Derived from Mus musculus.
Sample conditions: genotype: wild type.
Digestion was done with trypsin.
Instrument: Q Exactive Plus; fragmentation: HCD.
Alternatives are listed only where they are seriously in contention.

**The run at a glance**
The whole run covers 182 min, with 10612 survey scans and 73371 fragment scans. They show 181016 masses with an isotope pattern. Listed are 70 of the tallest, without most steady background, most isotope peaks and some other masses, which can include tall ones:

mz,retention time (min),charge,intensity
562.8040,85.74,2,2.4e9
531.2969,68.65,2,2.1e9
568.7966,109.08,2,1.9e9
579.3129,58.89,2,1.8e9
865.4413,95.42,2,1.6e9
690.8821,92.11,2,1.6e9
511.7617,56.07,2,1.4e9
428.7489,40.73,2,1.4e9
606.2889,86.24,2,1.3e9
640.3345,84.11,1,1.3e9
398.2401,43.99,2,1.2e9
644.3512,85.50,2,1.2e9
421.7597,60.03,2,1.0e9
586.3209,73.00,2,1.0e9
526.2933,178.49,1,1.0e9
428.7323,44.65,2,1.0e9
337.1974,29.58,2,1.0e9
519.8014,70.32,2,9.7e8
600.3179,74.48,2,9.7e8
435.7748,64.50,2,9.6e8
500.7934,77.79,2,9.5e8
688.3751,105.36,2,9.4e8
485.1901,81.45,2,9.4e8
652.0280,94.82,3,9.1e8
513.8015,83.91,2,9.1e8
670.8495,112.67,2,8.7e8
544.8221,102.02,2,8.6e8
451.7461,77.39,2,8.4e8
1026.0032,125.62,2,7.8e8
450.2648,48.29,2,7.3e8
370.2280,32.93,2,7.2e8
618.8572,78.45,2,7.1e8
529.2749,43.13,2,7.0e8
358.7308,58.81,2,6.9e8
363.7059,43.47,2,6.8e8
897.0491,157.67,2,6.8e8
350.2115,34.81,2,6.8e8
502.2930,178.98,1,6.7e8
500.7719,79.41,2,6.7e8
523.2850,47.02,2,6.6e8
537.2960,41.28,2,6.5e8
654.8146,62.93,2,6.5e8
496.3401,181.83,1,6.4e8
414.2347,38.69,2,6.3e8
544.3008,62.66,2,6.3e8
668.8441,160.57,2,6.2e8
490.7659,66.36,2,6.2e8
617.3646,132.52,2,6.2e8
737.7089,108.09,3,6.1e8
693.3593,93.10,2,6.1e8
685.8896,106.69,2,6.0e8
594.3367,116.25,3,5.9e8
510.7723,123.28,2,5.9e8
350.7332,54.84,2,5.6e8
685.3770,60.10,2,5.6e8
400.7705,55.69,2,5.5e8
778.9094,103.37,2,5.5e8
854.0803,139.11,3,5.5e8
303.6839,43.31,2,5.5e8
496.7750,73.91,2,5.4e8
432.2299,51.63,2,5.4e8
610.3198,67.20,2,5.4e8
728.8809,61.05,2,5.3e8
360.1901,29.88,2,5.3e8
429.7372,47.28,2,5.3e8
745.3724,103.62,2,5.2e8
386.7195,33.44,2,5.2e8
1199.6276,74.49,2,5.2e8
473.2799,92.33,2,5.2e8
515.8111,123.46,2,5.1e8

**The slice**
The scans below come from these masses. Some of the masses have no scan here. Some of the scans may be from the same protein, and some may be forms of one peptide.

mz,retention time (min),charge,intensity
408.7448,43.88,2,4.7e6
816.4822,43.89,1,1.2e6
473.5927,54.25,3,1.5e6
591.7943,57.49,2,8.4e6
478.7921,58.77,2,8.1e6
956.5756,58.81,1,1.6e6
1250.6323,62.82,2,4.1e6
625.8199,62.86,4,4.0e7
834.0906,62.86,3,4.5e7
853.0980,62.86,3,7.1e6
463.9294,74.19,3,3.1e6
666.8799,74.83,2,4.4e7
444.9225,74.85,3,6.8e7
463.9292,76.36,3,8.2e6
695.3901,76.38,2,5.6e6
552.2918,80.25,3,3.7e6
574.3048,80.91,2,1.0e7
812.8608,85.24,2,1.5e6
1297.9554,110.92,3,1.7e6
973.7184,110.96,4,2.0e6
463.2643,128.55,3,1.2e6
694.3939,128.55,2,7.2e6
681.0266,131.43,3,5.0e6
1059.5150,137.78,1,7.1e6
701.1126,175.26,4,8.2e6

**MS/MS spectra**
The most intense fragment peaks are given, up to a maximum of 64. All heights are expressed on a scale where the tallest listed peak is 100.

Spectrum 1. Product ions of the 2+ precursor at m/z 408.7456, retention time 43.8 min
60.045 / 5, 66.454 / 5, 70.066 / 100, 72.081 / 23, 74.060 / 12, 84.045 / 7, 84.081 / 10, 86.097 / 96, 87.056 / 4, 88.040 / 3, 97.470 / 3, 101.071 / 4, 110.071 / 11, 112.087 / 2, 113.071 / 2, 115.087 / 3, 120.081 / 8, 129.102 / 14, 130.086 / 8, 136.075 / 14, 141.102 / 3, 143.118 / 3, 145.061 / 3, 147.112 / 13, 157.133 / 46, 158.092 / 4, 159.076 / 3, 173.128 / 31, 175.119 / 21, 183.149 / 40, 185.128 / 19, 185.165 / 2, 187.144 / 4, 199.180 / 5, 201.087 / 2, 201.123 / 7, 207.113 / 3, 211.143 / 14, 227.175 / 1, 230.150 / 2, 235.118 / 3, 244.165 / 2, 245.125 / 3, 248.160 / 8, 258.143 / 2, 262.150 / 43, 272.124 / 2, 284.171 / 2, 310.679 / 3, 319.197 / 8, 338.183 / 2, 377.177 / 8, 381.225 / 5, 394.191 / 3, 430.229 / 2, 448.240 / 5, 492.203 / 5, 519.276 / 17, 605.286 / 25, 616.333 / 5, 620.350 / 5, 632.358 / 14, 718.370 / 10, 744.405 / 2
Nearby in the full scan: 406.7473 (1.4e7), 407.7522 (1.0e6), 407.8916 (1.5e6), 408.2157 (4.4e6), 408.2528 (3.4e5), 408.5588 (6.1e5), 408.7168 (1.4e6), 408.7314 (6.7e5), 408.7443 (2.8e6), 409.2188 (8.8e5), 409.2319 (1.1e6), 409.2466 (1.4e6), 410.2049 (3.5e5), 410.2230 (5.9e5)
Fragment assignments:
* 74.060 = imm(T)
* 84.045 = imm(E-H2O)
* 84.081 = imm(K-NH3)
* 86.097 = imm(L/I)
* 129.102 = y1-H2O
* 130.086 = y1-NH3
* 147.112 = y1
* 157.133 = a2
* 185.128 = b2
* 230.150 = y2-H2O
* 248.160 = y2
* 272.124 = internal AEA
* 319.197 = y3
* 430.229 = y4-H2O
* 448.240 = y4
* 519.276 = y5
* 632.358 = y6
Matches:
1. ALIAEATK (fairly high)
Protein: Fatty acid synthase (Fasn, P19096)

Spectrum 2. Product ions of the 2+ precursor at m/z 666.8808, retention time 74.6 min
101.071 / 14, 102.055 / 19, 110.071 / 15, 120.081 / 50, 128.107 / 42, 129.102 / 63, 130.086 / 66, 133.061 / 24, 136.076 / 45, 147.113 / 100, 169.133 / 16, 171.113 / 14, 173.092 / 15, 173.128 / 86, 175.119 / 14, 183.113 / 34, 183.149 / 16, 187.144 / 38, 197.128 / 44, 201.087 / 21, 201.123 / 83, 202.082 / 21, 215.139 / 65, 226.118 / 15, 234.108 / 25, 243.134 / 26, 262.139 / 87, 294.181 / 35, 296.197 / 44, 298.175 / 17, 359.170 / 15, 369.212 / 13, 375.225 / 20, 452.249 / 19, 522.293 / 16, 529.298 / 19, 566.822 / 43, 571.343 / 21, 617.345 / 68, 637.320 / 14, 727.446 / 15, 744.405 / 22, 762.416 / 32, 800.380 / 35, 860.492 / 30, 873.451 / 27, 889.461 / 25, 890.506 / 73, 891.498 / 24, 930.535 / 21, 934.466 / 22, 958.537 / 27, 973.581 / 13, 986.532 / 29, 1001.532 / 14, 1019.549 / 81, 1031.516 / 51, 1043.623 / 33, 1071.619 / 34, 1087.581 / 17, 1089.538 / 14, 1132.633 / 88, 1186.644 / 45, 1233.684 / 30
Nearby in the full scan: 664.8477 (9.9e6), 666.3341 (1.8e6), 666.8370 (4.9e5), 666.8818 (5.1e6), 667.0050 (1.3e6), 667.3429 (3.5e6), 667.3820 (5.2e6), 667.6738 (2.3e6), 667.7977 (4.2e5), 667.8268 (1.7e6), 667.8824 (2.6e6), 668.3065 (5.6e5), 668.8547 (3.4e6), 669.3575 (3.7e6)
Fragment assignments:
* 102.055 = imm(E)
* 129.102 = y1-H2O
* 130.086 = y1-NH3
* 136.076 = imm(Y)
* 147.113 = y1
* 169.133 = internal PV-CO
* 173.128 = a2
* 183.113 = b2-H2O
* 187.144 = internal TL-CO
* 197.128 = internal PV
* 201.123 = b2
* 215.139 = internal TL
* 243.134 = internal LE
* 262.139 = y2
* 296.197 = b3-H2O
* 375.225 = y3
* 566.822 = y9²⁺
* 571.343 = y5
* 617.345 = y10²⁺
* 727.446 = y6
* 744.405 = b6-H2O
* 762.416 = b6
* 890.506 = y7
* 930.535 = a8
* 958.537 = b8
* 1001.532 = y8-H2O
* 1019.549 = y8
* 1043.623 = a9
* 1071.619 = b9
* 1132.633 = y9
* 1186.644 = b10
* 1233.684 = y10
Matches:
1. VTLEYRPVIDK (high)
Protein: Succinate dehydrogenase [ubiquinone] flavoprotein subunit, mitochondrial (Sdha, Q8K2B3)

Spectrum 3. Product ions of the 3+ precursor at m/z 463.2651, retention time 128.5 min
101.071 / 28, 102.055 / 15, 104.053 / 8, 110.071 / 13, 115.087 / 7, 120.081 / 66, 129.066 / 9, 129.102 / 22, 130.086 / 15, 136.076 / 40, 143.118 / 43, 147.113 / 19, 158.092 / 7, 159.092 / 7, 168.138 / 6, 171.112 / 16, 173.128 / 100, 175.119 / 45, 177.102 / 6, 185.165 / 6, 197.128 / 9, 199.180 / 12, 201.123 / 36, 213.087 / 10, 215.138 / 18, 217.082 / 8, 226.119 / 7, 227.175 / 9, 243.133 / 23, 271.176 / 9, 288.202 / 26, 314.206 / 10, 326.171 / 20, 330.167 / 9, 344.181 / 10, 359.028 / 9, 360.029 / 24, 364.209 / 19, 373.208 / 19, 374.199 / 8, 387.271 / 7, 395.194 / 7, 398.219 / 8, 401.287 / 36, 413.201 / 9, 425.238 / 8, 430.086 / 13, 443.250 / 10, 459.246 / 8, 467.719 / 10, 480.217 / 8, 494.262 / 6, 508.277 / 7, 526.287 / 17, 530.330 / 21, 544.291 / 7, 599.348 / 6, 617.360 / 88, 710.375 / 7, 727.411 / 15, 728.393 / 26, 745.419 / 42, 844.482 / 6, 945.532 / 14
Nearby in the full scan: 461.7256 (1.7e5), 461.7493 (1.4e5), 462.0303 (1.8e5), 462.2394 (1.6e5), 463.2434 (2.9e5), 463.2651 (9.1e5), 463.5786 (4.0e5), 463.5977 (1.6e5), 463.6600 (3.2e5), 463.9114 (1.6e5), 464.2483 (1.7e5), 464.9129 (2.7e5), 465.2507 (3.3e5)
Fragment assignments:
* 101.071 = imm(Q)
* 102.055 = imm(E)
* 158.092 = y1-NH3
* 173.128 = a2
* 175.119 = y1
* 199.180 = internal LI-CO
* 201.123 = b2
* 215.138 = internal IE-CO
* 217.082 = internal SE
* 227.175 = internal LI
* 243.133 = internal IE
* 271.176 = y2-NH3
* 288.202 = y2
* 314.206 = b3
* 326.171 = internal IET-H2O
* 330.167 = internal ETV
* 344.181 = internal IET
* 364.209 = y6-H2O²⁺
* 373.208 = y6²⁺
* 401.287 = y3
* 425.238 = b4-H2O
* 443.250 = b4
* 526.287 = b5-H2O
* 530.330 = y4
* 544.291 = b5
* 599.348 = y5-H2O
* 617.360 = y5
* 727.411 = y6-H2O
* 728.393 = y6-NH3
* 745.419 = y6
* 844.482 = y7
* 945.532 = y8
Matches:
1. SLIETVQSEIIR (high)
Protein: Mitochondrial outer membrane protein SLC25A46 (Slc25a46, Q9CQS4)

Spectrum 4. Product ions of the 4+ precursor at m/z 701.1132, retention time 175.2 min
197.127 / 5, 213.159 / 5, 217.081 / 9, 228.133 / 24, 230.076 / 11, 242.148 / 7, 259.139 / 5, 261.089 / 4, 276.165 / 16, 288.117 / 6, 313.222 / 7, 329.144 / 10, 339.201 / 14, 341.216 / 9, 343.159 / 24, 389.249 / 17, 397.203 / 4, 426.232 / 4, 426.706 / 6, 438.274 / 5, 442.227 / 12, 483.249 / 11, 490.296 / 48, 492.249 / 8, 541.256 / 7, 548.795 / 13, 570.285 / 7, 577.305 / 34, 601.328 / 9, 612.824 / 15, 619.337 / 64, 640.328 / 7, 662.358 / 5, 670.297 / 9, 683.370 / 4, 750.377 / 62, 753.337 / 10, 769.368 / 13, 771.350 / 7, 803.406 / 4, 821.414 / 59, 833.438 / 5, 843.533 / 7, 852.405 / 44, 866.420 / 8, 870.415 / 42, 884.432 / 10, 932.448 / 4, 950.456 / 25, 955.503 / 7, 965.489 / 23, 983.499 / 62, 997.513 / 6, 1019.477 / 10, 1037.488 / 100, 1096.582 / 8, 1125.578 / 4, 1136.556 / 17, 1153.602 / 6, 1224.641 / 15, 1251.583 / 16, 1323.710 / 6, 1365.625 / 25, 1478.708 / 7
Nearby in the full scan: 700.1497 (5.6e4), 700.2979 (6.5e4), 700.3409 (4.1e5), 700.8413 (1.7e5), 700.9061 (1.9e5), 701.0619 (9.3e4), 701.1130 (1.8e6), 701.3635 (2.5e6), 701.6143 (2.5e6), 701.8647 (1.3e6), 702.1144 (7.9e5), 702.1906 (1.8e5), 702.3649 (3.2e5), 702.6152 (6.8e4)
Fragment assignments:
* 197.127 = b2
* 213.159 = internal VI
* 217.081 = internal SE
* 228.133 = internal IN
* 242.148 = internal IQ
* 259.139 = y2-NH3
* 261.089 = internal ME
* 276.165 = y2
* 288.117 = internal SEA
* 339.201 = internal PIQ
* 341.216 = internal LGAV
* 389.249 = y3
* 426.232 = internal PIQS
* 490.296 = y4
* 541.256 = internal PIQSN[Deamidated]
* 601.328 = y5-H2O
* 619.337 = y5
* 640.328 = b6
* 670.297 = internal PIQSN[Deamidated]E
* 750.377 = y6
* 769.368 = b7
* 803.406 = y7-H2O
* 821.414 = y7
* 852.405 = b8-H2O
* 870.415 = b8
* 932.448 = y8-H2O
* 950.456 = y8
* 955.503 = a9
* 965.489 = b9-H2O
* 983.499 = b9
* 1019.477 = y9-H2O
* 1037.488 = y9
* 1096.582 = b10
* 1136.556 = y10
* 1153.602 = b11
* 1224.641 = b12
* 1323.710 = b13
Matches:
1. VPIQSN[Deamidated]ETLLGAVINNVSEAMETLTR picked at isotope +1 (medium)
2. VPIQ[Deamidated]SNETLLGAVINNVSEAMETLTR picked at isotope +1 (very low)
Protein: Excitatory amino acid transporter 1 (Slc1a3, P56564)

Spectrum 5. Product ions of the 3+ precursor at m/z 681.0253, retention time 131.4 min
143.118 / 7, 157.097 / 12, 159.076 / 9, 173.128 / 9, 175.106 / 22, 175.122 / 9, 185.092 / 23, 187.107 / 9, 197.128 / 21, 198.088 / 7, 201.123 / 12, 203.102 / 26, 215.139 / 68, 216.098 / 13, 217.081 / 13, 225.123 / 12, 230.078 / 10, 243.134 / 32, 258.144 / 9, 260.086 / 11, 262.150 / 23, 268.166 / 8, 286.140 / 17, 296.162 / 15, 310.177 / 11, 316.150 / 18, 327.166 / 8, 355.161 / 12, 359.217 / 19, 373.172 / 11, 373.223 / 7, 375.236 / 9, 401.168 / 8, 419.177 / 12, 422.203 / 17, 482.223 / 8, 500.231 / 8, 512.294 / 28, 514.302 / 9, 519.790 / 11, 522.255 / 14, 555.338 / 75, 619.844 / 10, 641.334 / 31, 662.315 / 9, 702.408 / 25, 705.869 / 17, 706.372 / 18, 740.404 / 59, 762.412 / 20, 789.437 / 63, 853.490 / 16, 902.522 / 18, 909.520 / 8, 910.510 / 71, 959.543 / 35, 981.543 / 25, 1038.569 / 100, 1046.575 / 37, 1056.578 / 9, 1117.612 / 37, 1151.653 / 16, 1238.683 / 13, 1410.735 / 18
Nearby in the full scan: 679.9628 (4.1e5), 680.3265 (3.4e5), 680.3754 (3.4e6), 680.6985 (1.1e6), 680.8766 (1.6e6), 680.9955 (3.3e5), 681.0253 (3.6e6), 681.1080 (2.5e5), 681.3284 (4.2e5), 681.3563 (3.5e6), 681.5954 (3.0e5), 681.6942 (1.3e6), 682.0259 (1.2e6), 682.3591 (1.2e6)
Fragment assignments:
* 173.128 = internal SL-CO
* 175.106 = a2
* 175.122 = y1
* 185.092 = b2-H2O
* 201.123 = internal SL
* 203.102 = b2
* 217.081 = internal TN[Deamidated]
* 258.144 = internal SLG
* 260.086 = internal GDS
* 262.150 = y2
* 286.140 = b3-H2O
* 316.150 = internal TN[Deamidated]V
* 373.172 = internal LGDS
* 375.236 = y3
* 401.168 = b4-H2O
* 419.177 = b4
* 500.231 = b5-H2O
* 512.294 = y4
* 519.790 = y10²⁺
* 619.844 = y12²⁺
* 641.334 = y5
* 705.869 = y14²⁺
* 706.372 = y14²⁺ iso1
* 740.404 = y6
* 762.412 = y15²⁺
* 853.490 = y7
* 910.510 = y8
* 981.543 = y9
* 1038.569 = y10
* 1151.653 = y11
* 1238.683 = y12
* 1410.735 = y14
Matches:
1. TTTN[Deamidated]VLGDSLGAGIVEHLSR (high)
Protein: Excitatory amino acid transporter 1 (Slc1a3, P56564)

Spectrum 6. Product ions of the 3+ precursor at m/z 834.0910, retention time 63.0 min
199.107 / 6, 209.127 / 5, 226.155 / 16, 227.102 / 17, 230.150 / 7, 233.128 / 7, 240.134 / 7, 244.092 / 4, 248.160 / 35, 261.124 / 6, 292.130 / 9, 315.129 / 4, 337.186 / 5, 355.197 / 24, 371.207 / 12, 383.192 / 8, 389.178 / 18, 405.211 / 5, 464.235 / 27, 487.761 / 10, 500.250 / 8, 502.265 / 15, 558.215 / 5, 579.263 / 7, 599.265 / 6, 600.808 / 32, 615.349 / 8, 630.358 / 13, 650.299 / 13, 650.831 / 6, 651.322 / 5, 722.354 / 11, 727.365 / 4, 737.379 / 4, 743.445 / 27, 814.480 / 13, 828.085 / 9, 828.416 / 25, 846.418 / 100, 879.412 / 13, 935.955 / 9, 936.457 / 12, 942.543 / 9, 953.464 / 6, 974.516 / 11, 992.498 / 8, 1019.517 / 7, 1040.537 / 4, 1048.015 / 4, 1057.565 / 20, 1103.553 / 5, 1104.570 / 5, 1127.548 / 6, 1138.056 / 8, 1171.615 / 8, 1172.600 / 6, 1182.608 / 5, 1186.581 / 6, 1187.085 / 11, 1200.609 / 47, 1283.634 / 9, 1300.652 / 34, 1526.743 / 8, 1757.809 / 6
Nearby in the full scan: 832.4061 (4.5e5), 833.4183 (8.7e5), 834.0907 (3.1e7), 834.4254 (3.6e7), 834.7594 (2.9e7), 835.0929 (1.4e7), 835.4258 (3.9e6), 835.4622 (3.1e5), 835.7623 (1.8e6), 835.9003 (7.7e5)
Fragment assignments:
* 199.107 = internal EP-CO
* 209.127 = b2-NH3
* 226.155 = b2
* 227.102 = internal EP
* 230.150 = y2-H2O
* 233.128 = internal PY-CO
* 244.092 = internal QD
* 248.160 = y2
* 261.124 = internal PY
* 292.130 = internal YQ
* 315.129 = internal AQD
* 337.186 = internal PEK-H2O
* 355.197 = internal PEK
* 371.207 = b3-H2O
* 383.192 = internal PVAD
* 389.178 = internal PYQ
* 405.211 = internal YQL
* 464.235 = y4
* 487.761 = y9²⁺
* 500.250 = b4-NH3
* 502.265 = internal PYQL
* 579.263 = y5
* 599.265 = internal PVADSE
* 600.808 = y11²⁺
* 615.349 = internal PYQLI
* 630.358 = b5
* 650.299 = y6
* 650.831 = b11²⁺
* 722.354 = y13²⁺
* 743.445 = b6
* 814.480 = b7
* 828.085 = precursor-H2O³⁺
* 828.416 = precursor-NH3³⁺
* 846.418 = y8
* 879.412 = y16²⁺
* 935.955 = y17²⁺
* 936.457 = y17²⁺ iso1
* 942.543 = b8
* 974.516 = y9
* 992.498 = y18²⁺
* 1040.537 = b9-NH3
* 1048.015 = y19-NH3²⁺
* 1057.565 = b9
* 1103.553 = y10
* 1138.056 = y20²⁺
* 1171.615 = b10
* 1182.608 = y11-H2O
* 1186.581 = y21²⁺
* 1187.085 = y21²⁺ iso1
* 1200.609 = y11
* 1283.634 = b11-NH3
* 1300.652 = b11
* 1526.743 = b13
* 1757.809 = y16
Matches:
1. KPYQLIAQDNEPEKPVADSETK (high)
Protein: Excitatory amino acid transporter 1 (Slc1a3, P56564)

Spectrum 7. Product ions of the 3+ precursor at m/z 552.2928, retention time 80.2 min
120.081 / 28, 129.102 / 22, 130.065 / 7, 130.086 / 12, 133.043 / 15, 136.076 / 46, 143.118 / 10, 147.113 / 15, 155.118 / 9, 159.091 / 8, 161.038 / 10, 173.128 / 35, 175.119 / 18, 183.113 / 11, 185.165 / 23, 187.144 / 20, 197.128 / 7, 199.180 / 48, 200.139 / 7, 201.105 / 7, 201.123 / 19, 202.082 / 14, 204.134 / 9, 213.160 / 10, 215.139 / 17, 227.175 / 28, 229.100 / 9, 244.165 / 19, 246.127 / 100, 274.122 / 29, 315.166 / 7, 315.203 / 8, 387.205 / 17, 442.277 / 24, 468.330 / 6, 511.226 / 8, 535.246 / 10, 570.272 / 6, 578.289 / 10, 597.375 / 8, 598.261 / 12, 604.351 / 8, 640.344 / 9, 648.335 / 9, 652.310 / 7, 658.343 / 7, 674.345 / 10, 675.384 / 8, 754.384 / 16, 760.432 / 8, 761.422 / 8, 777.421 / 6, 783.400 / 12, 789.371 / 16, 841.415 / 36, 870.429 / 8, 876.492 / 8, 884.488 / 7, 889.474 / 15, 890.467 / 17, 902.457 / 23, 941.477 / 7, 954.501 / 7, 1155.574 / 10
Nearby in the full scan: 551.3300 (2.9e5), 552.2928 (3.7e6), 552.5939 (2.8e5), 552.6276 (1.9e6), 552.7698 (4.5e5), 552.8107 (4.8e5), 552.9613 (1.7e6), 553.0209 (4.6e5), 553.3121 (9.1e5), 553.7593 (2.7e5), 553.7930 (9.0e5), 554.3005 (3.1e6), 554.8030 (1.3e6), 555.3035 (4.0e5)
Fragment assignments:
* 129.102 = y1-H2O
* 130.086 = y1-NH3
* 133.043 = a1
* 147.113 = y1
* 244.165 = y2
* 246.127 = a2
* 274.122 = b2
* 315.166 = internal LSN
* 315.203 = y3
* 387.205 = b3
* 578.289 = y11²⁺
* 640.344 = y6
* 754.384 = y7
* 841.415 = y8
* 954.501 = y9
* 1155.574 = y11
Matches:
1. C[Carbamidomethyl]ILLSNLSNTSHAPK (high)
Protein: Fatty acid synthase (Fasn, P19096)

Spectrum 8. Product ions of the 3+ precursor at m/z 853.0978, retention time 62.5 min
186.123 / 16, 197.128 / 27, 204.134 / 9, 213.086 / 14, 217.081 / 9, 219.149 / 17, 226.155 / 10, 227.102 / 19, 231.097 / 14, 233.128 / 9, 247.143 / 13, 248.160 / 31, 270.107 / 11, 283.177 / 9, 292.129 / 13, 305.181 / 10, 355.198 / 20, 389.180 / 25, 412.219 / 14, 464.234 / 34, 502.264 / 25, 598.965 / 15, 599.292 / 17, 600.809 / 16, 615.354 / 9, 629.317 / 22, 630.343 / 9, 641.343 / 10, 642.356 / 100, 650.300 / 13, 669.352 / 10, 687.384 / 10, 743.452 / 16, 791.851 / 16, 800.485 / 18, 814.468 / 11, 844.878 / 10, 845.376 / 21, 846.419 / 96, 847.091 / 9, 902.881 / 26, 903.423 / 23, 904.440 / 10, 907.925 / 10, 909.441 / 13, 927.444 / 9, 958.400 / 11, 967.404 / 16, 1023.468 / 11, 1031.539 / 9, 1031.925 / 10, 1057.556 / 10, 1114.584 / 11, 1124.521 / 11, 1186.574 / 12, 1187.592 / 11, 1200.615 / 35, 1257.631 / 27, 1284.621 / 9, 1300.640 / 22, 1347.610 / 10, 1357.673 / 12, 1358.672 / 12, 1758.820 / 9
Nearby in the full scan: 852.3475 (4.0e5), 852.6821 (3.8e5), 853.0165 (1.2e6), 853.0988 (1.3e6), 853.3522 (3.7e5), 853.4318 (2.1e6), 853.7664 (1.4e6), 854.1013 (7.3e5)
Fragment assignments:
* 248.160 = y2
* 283.177 = b2
* 355.198 = internal PEK
* 389.180 = internal PYQ
* 464.234 = y4
* 502.264 = internal PYQL
* 600.809 = y11²⁺
* 615.354 = internal PYQLI
* 650.300 = y6
* 687.384 = b5
* 846.419 = y8
* 847.091 = precursor-H2O³⁺
* 927.444 = y17-NH3²⁺
* 1114.584 = b9
* 1186.574 = y21²⁺
* 1200.615 = y11
* 1357.673 = b11
* 1358.672 = b11 iso1
Matches:
1. K[Carbamidomethyl]PYQLIAQDNEPEKPVADSETK (very low)
2. KPYQLIAQDNEPEK[Carbamidomethyl]PVADSETK (very low)
Protein: Excitatory amino acid transporter 1 (Slc1a3, P56564), if the peptide is right

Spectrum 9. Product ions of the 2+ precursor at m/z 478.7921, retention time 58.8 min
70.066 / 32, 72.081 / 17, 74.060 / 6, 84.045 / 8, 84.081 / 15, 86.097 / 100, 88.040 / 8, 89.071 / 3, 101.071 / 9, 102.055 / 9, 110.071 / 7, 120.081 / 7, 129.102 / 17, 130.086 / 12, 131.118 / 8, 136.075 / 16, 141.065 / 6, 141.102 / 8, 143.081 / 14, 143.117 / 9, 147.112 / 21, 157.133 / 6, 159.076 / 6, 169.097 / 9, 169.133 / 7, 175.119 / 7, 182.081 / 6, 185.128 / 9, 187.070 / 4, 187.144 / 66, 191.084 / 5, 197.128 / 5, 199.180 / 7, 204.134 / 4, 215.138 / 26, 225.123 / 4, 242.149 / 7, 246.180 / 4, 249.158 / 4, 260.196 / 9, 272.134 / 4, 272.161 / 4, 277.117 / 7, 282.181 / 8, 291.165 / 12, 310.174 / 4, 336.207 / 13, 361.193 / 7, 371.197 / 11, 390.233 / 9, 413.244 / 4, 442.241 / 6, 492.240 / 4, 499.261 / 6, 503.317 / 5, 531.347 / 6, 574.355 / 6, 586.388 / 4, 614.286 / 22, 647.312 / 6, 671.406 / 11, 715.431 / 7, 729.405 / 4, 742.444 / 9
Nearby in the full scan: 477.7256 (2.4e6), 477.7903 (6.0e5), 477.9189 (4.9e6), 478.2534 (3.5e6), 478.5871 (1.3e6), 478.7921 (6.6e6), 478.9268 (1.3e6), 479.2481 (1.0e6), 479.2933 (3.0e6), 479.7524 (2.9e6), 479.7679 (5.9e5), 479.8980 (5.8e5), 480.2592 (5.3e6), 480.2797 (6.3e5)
Fragment assignments:
* 72.081 = imm(V)
* 84.045 = imm(E-H2O)
* 84.081 = imm(K-NH3)
* 86.097 = imm(L/I)
* 101.071 = imm(Q)
* 102.055 = imm(E)
* 129.102 = y1-H2O
* 130.086 = y1-NH3
* 147.112 = y1
* 225.123 = b2-NH3
* 242.149 = b2
* 246.180 = y2
* 413.244 = y7-H2O²⁺
* 586.388 = y5
* 715.431 = y6
Matches:
1. IQEIQVVK (high)
Protein: Large ribosomal subunit protein bL19m (Mrpl19, Q9D338)
Likely also present: RDVAGDASESALLK/3 at m/z 477.92, with y2 260.196, b2 272.134, b4 442.241, b5 499.261, y5 531.347, b6 614.286

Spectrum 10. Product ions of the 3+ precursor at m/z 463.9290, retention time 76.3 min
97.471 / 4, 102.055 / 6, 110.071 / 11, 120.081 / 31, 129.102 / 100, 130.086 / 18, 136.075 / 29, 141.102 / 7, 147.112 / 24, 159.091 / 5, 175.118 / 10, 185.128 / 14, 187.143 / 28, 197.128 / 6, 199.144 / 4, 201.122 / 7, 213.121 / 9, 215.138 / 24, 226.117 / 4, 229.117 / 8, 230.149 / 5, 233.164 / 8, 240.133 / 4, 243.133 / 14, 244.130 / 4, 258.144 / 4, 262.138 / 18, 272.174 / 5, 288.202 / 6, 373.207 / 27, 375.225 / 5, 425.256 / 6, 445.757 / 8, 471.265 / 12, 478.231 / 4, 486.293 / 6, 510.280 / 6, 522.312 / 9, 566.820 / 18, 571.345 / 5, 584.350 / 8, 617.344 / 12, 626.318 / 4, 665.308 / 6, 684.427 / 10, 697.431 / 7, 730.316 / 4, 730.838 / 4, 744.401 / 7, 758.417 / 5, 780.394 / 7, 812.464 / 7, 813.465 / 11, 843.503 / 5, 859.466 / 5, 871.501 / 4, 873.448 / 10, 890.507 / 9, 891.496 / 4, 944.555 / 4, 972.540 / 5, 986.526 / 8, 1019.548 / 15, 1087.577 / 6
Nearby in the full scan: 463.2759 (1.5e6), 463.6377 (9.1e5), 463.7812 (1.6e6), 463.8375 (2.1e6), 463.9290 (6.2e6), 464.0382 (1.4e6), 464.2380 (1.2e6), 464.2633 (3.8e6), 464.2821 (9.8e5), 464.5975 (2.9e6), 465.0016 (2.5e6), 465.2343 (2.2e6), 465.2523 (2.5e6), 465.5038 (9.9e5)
Compared with scan 2, the neutral mass is about 57.02 Da heavier. Recurring here: scan 2's y1, y2, y3, y5, y7, y8, y9²⁺ and y10²⁺. Shifted by that mass: scan 2's b2 to 258.144.
Fragment assignments:
* 102.055 = imm(E)
* 129.102 = a1
* 130.086 = y1-NH3
* 136.075 = imm(Y)
* 147.112 = y1
* 187.143 = internal TL-CO
* 197.128 = internal PV
* 201.122 = internal ID-CO
* 215.138 = internal TL
* 229.117 = internal ID
* 230.149 = a2
* 240.133 = b2-H2O
* 243.133 = internal LE
* 244.130 = y2-H2O
* 258.144 = b2
* 262.138 = y2
* 375.225 = y3
* 445.757 = y7²⁺
* 510.280 = y8²⁺
* 566.820 = y9²⁺
* 571.345 = y5
* 617.344 = y10²⁺
* 890.507 = y7
* 1019.548 = y8
Matches:
1. [Carbamidomethyl]-VTLEYRPVIDK (fairly high)
Protein: Succinate dehydrogenase [ubiquinone] flavoprotein subunit, mitochondrial (Sdha, Q8K2B3)

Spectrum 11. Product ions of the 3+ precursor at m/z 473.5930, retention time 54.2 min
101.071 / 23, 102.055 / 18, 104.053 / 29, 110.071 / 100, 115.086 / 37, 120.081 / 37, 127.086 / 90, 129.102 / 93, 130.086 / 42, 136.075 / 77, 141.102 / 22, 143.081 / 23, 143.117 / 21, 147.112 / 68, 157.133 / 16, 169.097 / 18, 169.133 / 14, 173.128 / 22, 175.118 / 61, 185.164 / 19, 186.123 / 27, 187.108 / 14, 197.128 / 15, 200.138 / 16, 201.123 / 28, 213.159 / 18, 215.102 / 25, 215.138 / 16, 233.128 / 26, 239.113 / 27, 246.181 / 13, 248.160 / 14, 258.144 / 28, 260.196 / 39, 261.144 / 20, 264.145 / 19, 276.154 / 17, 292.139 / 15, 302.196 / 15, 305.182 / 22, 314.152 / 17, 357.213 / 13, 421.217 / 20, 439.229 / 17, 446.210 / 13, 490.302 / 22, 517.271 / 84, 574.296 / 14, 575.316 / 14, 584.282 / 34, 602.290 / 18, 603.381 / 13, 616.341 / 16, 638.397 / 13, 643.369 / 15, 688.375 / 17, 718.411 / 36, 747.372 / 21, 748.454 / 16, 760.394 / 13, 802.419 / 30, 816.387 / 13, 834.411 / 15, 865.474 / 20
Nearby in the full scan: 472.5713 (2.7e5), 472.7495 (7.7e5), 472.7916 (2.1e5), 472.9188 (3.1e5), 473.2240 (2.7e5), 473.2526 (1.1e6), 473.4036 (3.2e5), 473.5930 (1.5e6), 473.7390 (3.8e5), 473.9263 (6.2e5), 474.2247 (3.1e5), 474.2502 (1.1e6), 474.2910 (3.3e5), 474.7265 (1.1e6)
Fragment assignments:
* 110.071 = imm(H)
* 129.102 = y1-H2O
* 130.086 = y1-NH3
* 136.075 = imm(Y)
* 147.112 = y1
* 186.123 = y2-H2O
* 187.108 = y2-NH3
* 239.113 = b2
* 302.196 = y5²⁺
* 305.182 = y3
* 421.217 = b4-H2O
* 439.229 = b4
* 490.302 = y4
* 574.296 = a5
* 584.282 = b5-H2O
* 602.290 = b5
* 603.381 = y5
* 718.411 = y6
* 816.387 = b7
Matches:
1. HTLSYVDIK[Carbamidomethyl]TGK (fairly high)
Protein: Succinate dehydrogenase [ubiquinone] flavoprotein subunit, mitochondrial (Sdha, Q8K2B3)

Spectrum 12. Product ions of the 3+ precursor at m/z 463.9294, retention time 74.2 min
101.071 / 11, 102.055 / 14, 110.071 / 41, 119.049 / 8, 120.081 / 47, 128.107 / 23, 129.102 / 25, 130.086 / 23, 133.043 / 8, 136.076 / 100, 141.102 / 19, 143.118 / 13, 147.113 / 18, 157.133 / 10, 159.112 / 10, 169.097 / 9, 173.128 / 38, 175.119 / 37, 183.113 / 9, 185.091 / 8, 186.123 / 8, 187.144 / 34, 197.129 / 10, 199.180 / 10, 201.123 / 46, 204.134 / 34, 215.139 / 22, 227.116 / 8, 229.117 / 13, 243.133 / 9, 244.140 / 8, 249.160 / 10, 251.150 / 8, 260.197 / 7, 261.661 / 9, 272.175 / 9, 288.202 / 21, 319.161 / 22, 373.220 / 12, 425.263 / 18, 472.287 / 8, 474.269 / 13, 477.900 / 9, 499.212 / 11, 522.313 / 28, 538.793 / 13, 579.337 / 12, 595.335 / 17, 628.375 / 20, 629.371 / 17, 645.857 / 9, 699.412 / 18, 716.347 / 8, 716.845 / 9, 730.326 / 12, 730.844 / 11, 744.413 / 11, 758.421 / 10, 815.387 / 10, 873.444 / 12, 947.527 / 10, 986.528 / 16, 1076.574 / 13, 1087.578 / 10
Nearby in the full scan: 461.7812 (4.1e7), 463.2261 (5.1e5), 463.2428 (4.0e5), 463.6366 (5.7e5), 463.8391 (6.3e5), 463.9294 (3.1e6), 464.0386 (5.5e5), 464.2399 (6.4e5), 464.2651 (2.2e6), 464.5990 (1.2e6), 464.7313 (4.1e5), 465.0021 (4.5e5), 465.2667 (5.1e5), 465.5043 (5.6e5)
Compared with scan 2, this peptide measures about 57.02 Da heavier. Shared peaks include that scan's b2 and y1. Shifted by that mass, divided by the ion's charge: that scan's y2 to 319.161, y7 to 947.527, y8 to 1076.574, y9²⁺ to 595.335, y10²⁺ to 645.857.
Fragment assignments:
* 102.055 = imm(E)
* 129.102 = y1-H2O
* 130.086 = y1-NH3
* 136.076 = imm(Y)
* 147.113 = y1
* 173.128 = a2
* 183.113 = b2-H2O
* 201.123 = b2
* 319.161 = y2
* 474.269 = y7²⁺
* 538.793 = y8²⁺
* 595.335 = y9²⁺
* 645.857 = y10²⁺
* 947.527 = y7
* 1076.574 = y8
Matches:
1. VTLEYRPVID[Carbamidomethyl]K (medium)
Protein: Succinate dehydrogenase [ubiquinone] flavoprotein subunit, mitochondrial (Sdha, Q8K2B3), if the peptide is right

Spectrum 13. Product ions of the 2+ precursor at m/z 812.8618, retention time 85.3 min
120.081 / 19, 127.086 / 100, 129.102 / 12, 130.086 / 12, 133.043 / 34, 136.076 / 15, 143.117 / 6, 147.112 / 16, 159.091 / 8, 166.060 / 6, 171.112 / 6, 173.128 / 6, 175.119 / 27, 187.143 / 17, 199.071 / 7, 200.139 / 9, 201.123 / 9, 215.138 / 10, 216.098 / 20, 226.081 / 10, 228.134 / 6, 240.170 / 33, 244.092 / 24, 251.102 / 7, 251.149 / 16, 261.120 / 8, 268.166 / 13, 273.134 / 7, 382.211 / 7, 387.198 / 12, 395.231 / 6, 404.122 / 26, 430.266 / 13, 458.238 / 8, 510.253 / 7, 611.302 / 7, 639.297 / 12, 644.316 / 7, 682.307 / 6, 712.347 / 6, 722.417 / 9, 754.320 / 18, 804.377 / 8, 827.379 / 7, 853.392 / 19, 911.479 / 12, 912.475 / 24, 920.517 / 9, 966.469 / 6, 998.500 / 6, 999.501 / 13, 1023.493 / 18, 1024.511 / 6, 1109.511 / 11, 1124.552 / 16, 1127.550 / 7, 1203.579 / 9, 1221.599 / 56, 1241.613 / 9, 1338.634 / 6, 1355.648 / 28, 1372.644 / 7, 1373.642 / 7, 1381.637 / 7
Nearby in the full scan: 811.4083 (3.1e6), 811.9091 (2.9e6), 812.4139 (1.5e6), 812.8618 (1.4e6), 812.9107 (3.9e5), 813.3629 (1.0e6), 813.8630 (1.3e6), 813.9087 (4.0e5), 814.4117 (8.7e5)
Fragment assignments:
* 120.081 = imm(F)
* 129.102 = y1-H2O
* 130.086 = y1-NH3
* 133.043 = imm(C(cam))
* 147.112 = y1
* 216.098 = a2
* 226.081 = b2-H2O
* 244.092 = b2
* 395.231 = y3
* 404.122 = b3
* 510.253 = y4
* 611.302 = y11²⁺
* 639.297 = y5
* 682.307 = y12-H2O²⁺
* 754.320 = y6
* 853.392 = y7
* 966.469 = y8
* 1023.493 = y9
* 1124.552 = y10
* 1203.579 = y11-H2O
* 1221.599 = y11
* 1381.637 = y12
Matches:
1. NEC[Carbamidomethyl]PTGLVDEDTFK (high)
Protein: Calsenilin (Kcnip3, Q9QXT8)

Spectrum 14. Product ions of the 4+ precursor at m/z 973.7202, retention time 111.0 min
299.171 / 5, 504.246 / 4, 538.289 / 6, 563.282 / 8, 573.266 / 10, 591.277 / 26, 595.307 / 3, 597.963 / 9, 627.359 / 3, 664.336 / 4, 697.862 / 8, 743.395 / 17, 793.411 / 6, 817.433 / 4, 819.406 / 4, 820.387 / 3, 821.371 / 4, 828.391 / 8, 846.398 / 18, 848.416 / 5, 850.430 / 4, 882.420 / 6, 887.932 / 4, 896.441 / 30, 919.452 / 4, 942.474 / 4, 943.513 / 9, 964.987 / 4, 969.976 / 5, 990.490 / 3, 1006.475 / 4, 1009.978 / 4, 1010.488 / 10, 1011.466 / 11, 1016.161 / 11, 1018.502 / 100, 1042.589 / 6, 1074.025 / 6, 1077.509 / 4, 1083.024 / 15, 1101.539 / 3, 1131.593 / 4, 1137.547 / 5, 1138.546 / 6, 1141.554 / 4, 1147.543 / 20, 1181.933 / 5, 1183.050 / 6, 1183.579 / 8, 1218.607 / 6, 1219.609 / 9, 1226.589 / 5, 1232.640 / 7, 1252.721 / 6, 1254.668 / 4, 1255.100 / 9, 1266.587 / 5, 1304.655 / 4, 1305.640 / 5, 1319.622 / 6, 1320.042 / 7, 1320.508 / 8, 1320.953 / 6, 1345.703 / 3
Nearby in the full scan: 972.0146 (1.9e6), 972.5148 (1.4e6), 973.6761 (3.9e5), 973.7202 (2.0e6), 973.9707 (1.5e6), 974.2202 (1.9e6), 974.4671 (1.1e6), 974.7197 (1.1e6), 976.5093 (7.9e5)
Fragment assignments:
* 504.246 = internal PSYGV
* 538.289 = internal PPTLE
* 563.282 = a6
* 573.266 = b6-H2O
* 591.277 = b6
* 595.307 = internal PPTLEG
* 597.963 = y18³⁺
* 697.862 = y13²⁺
* 819.406 = y16²⁺
* 828.391 = b9-H2O
* 846.398 = b9
* 887.932 = y18-NH3²⁺
* 896.441 = y18²⁺
* 969.976 = y19²⁺
* 1009.978 = y20-NH3²⁺
* 1016.161 = y30³⁺
* 1018.502 = y20²⁺
* 1074.025 = y21-H2O²⁺
* 1083.024 = y21²⁺
* 1138.546 = y22-H2O²⁺
* 1141.554 = b12
* 1147.543 = y22²⁺
* 1183.050 = y23²⁺
* 1226.589 = y24²⁺
* 1255.100 = y25²⁺
* 1319.622 = y26²⁺
Matches:
1. SPSYGVPSAPPTLEGSAEEPFPGGGEGPRPGPSSEQLNR (fairly high)
Protein: Mitochondrial outer membrane protein SLC25A46 (Slc25a46, Q9CQS4)

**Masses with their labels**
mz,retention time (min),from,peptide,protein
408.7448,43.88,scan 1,ALIAEATK,Fasn
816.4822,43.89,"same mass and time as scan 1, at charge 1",ALIAEATK,Fasn
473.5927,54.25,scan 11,HTLSYVDIK[Carbamidomethyl]TGK,Sdha
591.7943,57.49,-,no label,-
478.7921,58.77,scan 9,IQEIQVVK,Mrpl19
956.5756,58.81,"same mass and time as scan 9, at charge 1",IQEIQVVK,Mrpl19
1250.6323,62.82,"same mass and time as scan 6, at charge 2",KPYQLIAQDNEPEKPVADSETK,Slc1a3
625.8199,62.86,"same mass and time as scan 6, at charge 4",KPYQLIAQDNEPEKPVADSETK,Slc1a3
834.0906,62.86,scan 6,KPYQLIAQDNEPEKPVADSETK,Slc1a3
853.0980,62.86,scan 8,K[Carbamidomethyl]PYQLIAQDNEPEKPVADSETK (only a guess),"Slc1a3, if the peptide is right"
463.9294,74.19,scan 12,VTLEYRPVID[Carbamidomethyl]K (uncertain),"Sdha, if the peptide is right"
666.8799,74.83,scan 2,VTLEYRPVIDK,Sdha
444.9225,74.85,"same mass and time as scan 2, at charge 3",VTLEYRPVIDK,Sdha
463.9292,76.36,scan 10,[Carbamidomethyl]-VTLEYRPVIDK,Sdha
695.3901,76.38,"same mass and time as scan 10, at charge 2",[Carbamidomethyl]-VTLEYRPVIDK,Sdha
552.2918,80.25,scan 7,C[Carbamidomethyl]ILLSNLSNTSHAPK,Fasn
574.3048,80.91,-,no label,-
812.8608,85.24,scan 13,NEC[Carbamidomethyl]PTGLVDEDTFK,Kcnip3
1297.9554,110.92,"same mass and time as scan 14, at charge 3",SPSYGVPSAPPTLEGSAEEPFPGGGEGPRPGPSSEQLNR,Slc25a46
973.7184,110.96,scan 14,SPSYGVPSAPPTLEGSAEEPFPGGGEGPRPGPSSEQLNR,Slc25a46
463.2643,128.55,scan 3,SLIETVQSEIIR,Slc25a46
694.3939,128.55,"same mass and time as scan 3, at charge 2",SLIETVQSEIIR,Slc25a46
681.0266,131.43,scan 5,TTTN[Deamidated]VLGDSLGAGIVEHLSR,Slc1a3
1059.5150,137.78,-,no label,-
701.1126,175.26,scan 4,VPIQSN[Deamidated]ETLLGAVINNVSEAMETLTR picked at isotope +1 (uncertain),Slc1a3

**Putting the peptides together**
- Scans 1 and 7: 2 peptides of Fatty acid synthase (Fasn, P19096). These scans cover residues 1464-1478 and 1947-1954 of its 2504 residues.
- Scans 2, 10 and 11: 2 peptides of Succinate dehydrogenase [ubiquinone] flavoprotein subunit, mitochondrial (Sdha, Q8K2B3). These scans cover residues 625-647 of its 664 residues. Scan 12 may belong here too.
- Scans 3 and 14: 2 peptides of Mitochondrial outer membrane protein SLC25A46 (Slc25a46, Q9CQS4). These scans cover residues 61-99 and 220-231 of its 418 residues.
- Scans 4, 5 and 6: 3 peptides of Excitatory amino acid transporter 1 (Slc1a3, P56564). These scans cover residues 201-226, 480-499 and 521-542 of its 543 residues. Scan 8 may belong here too.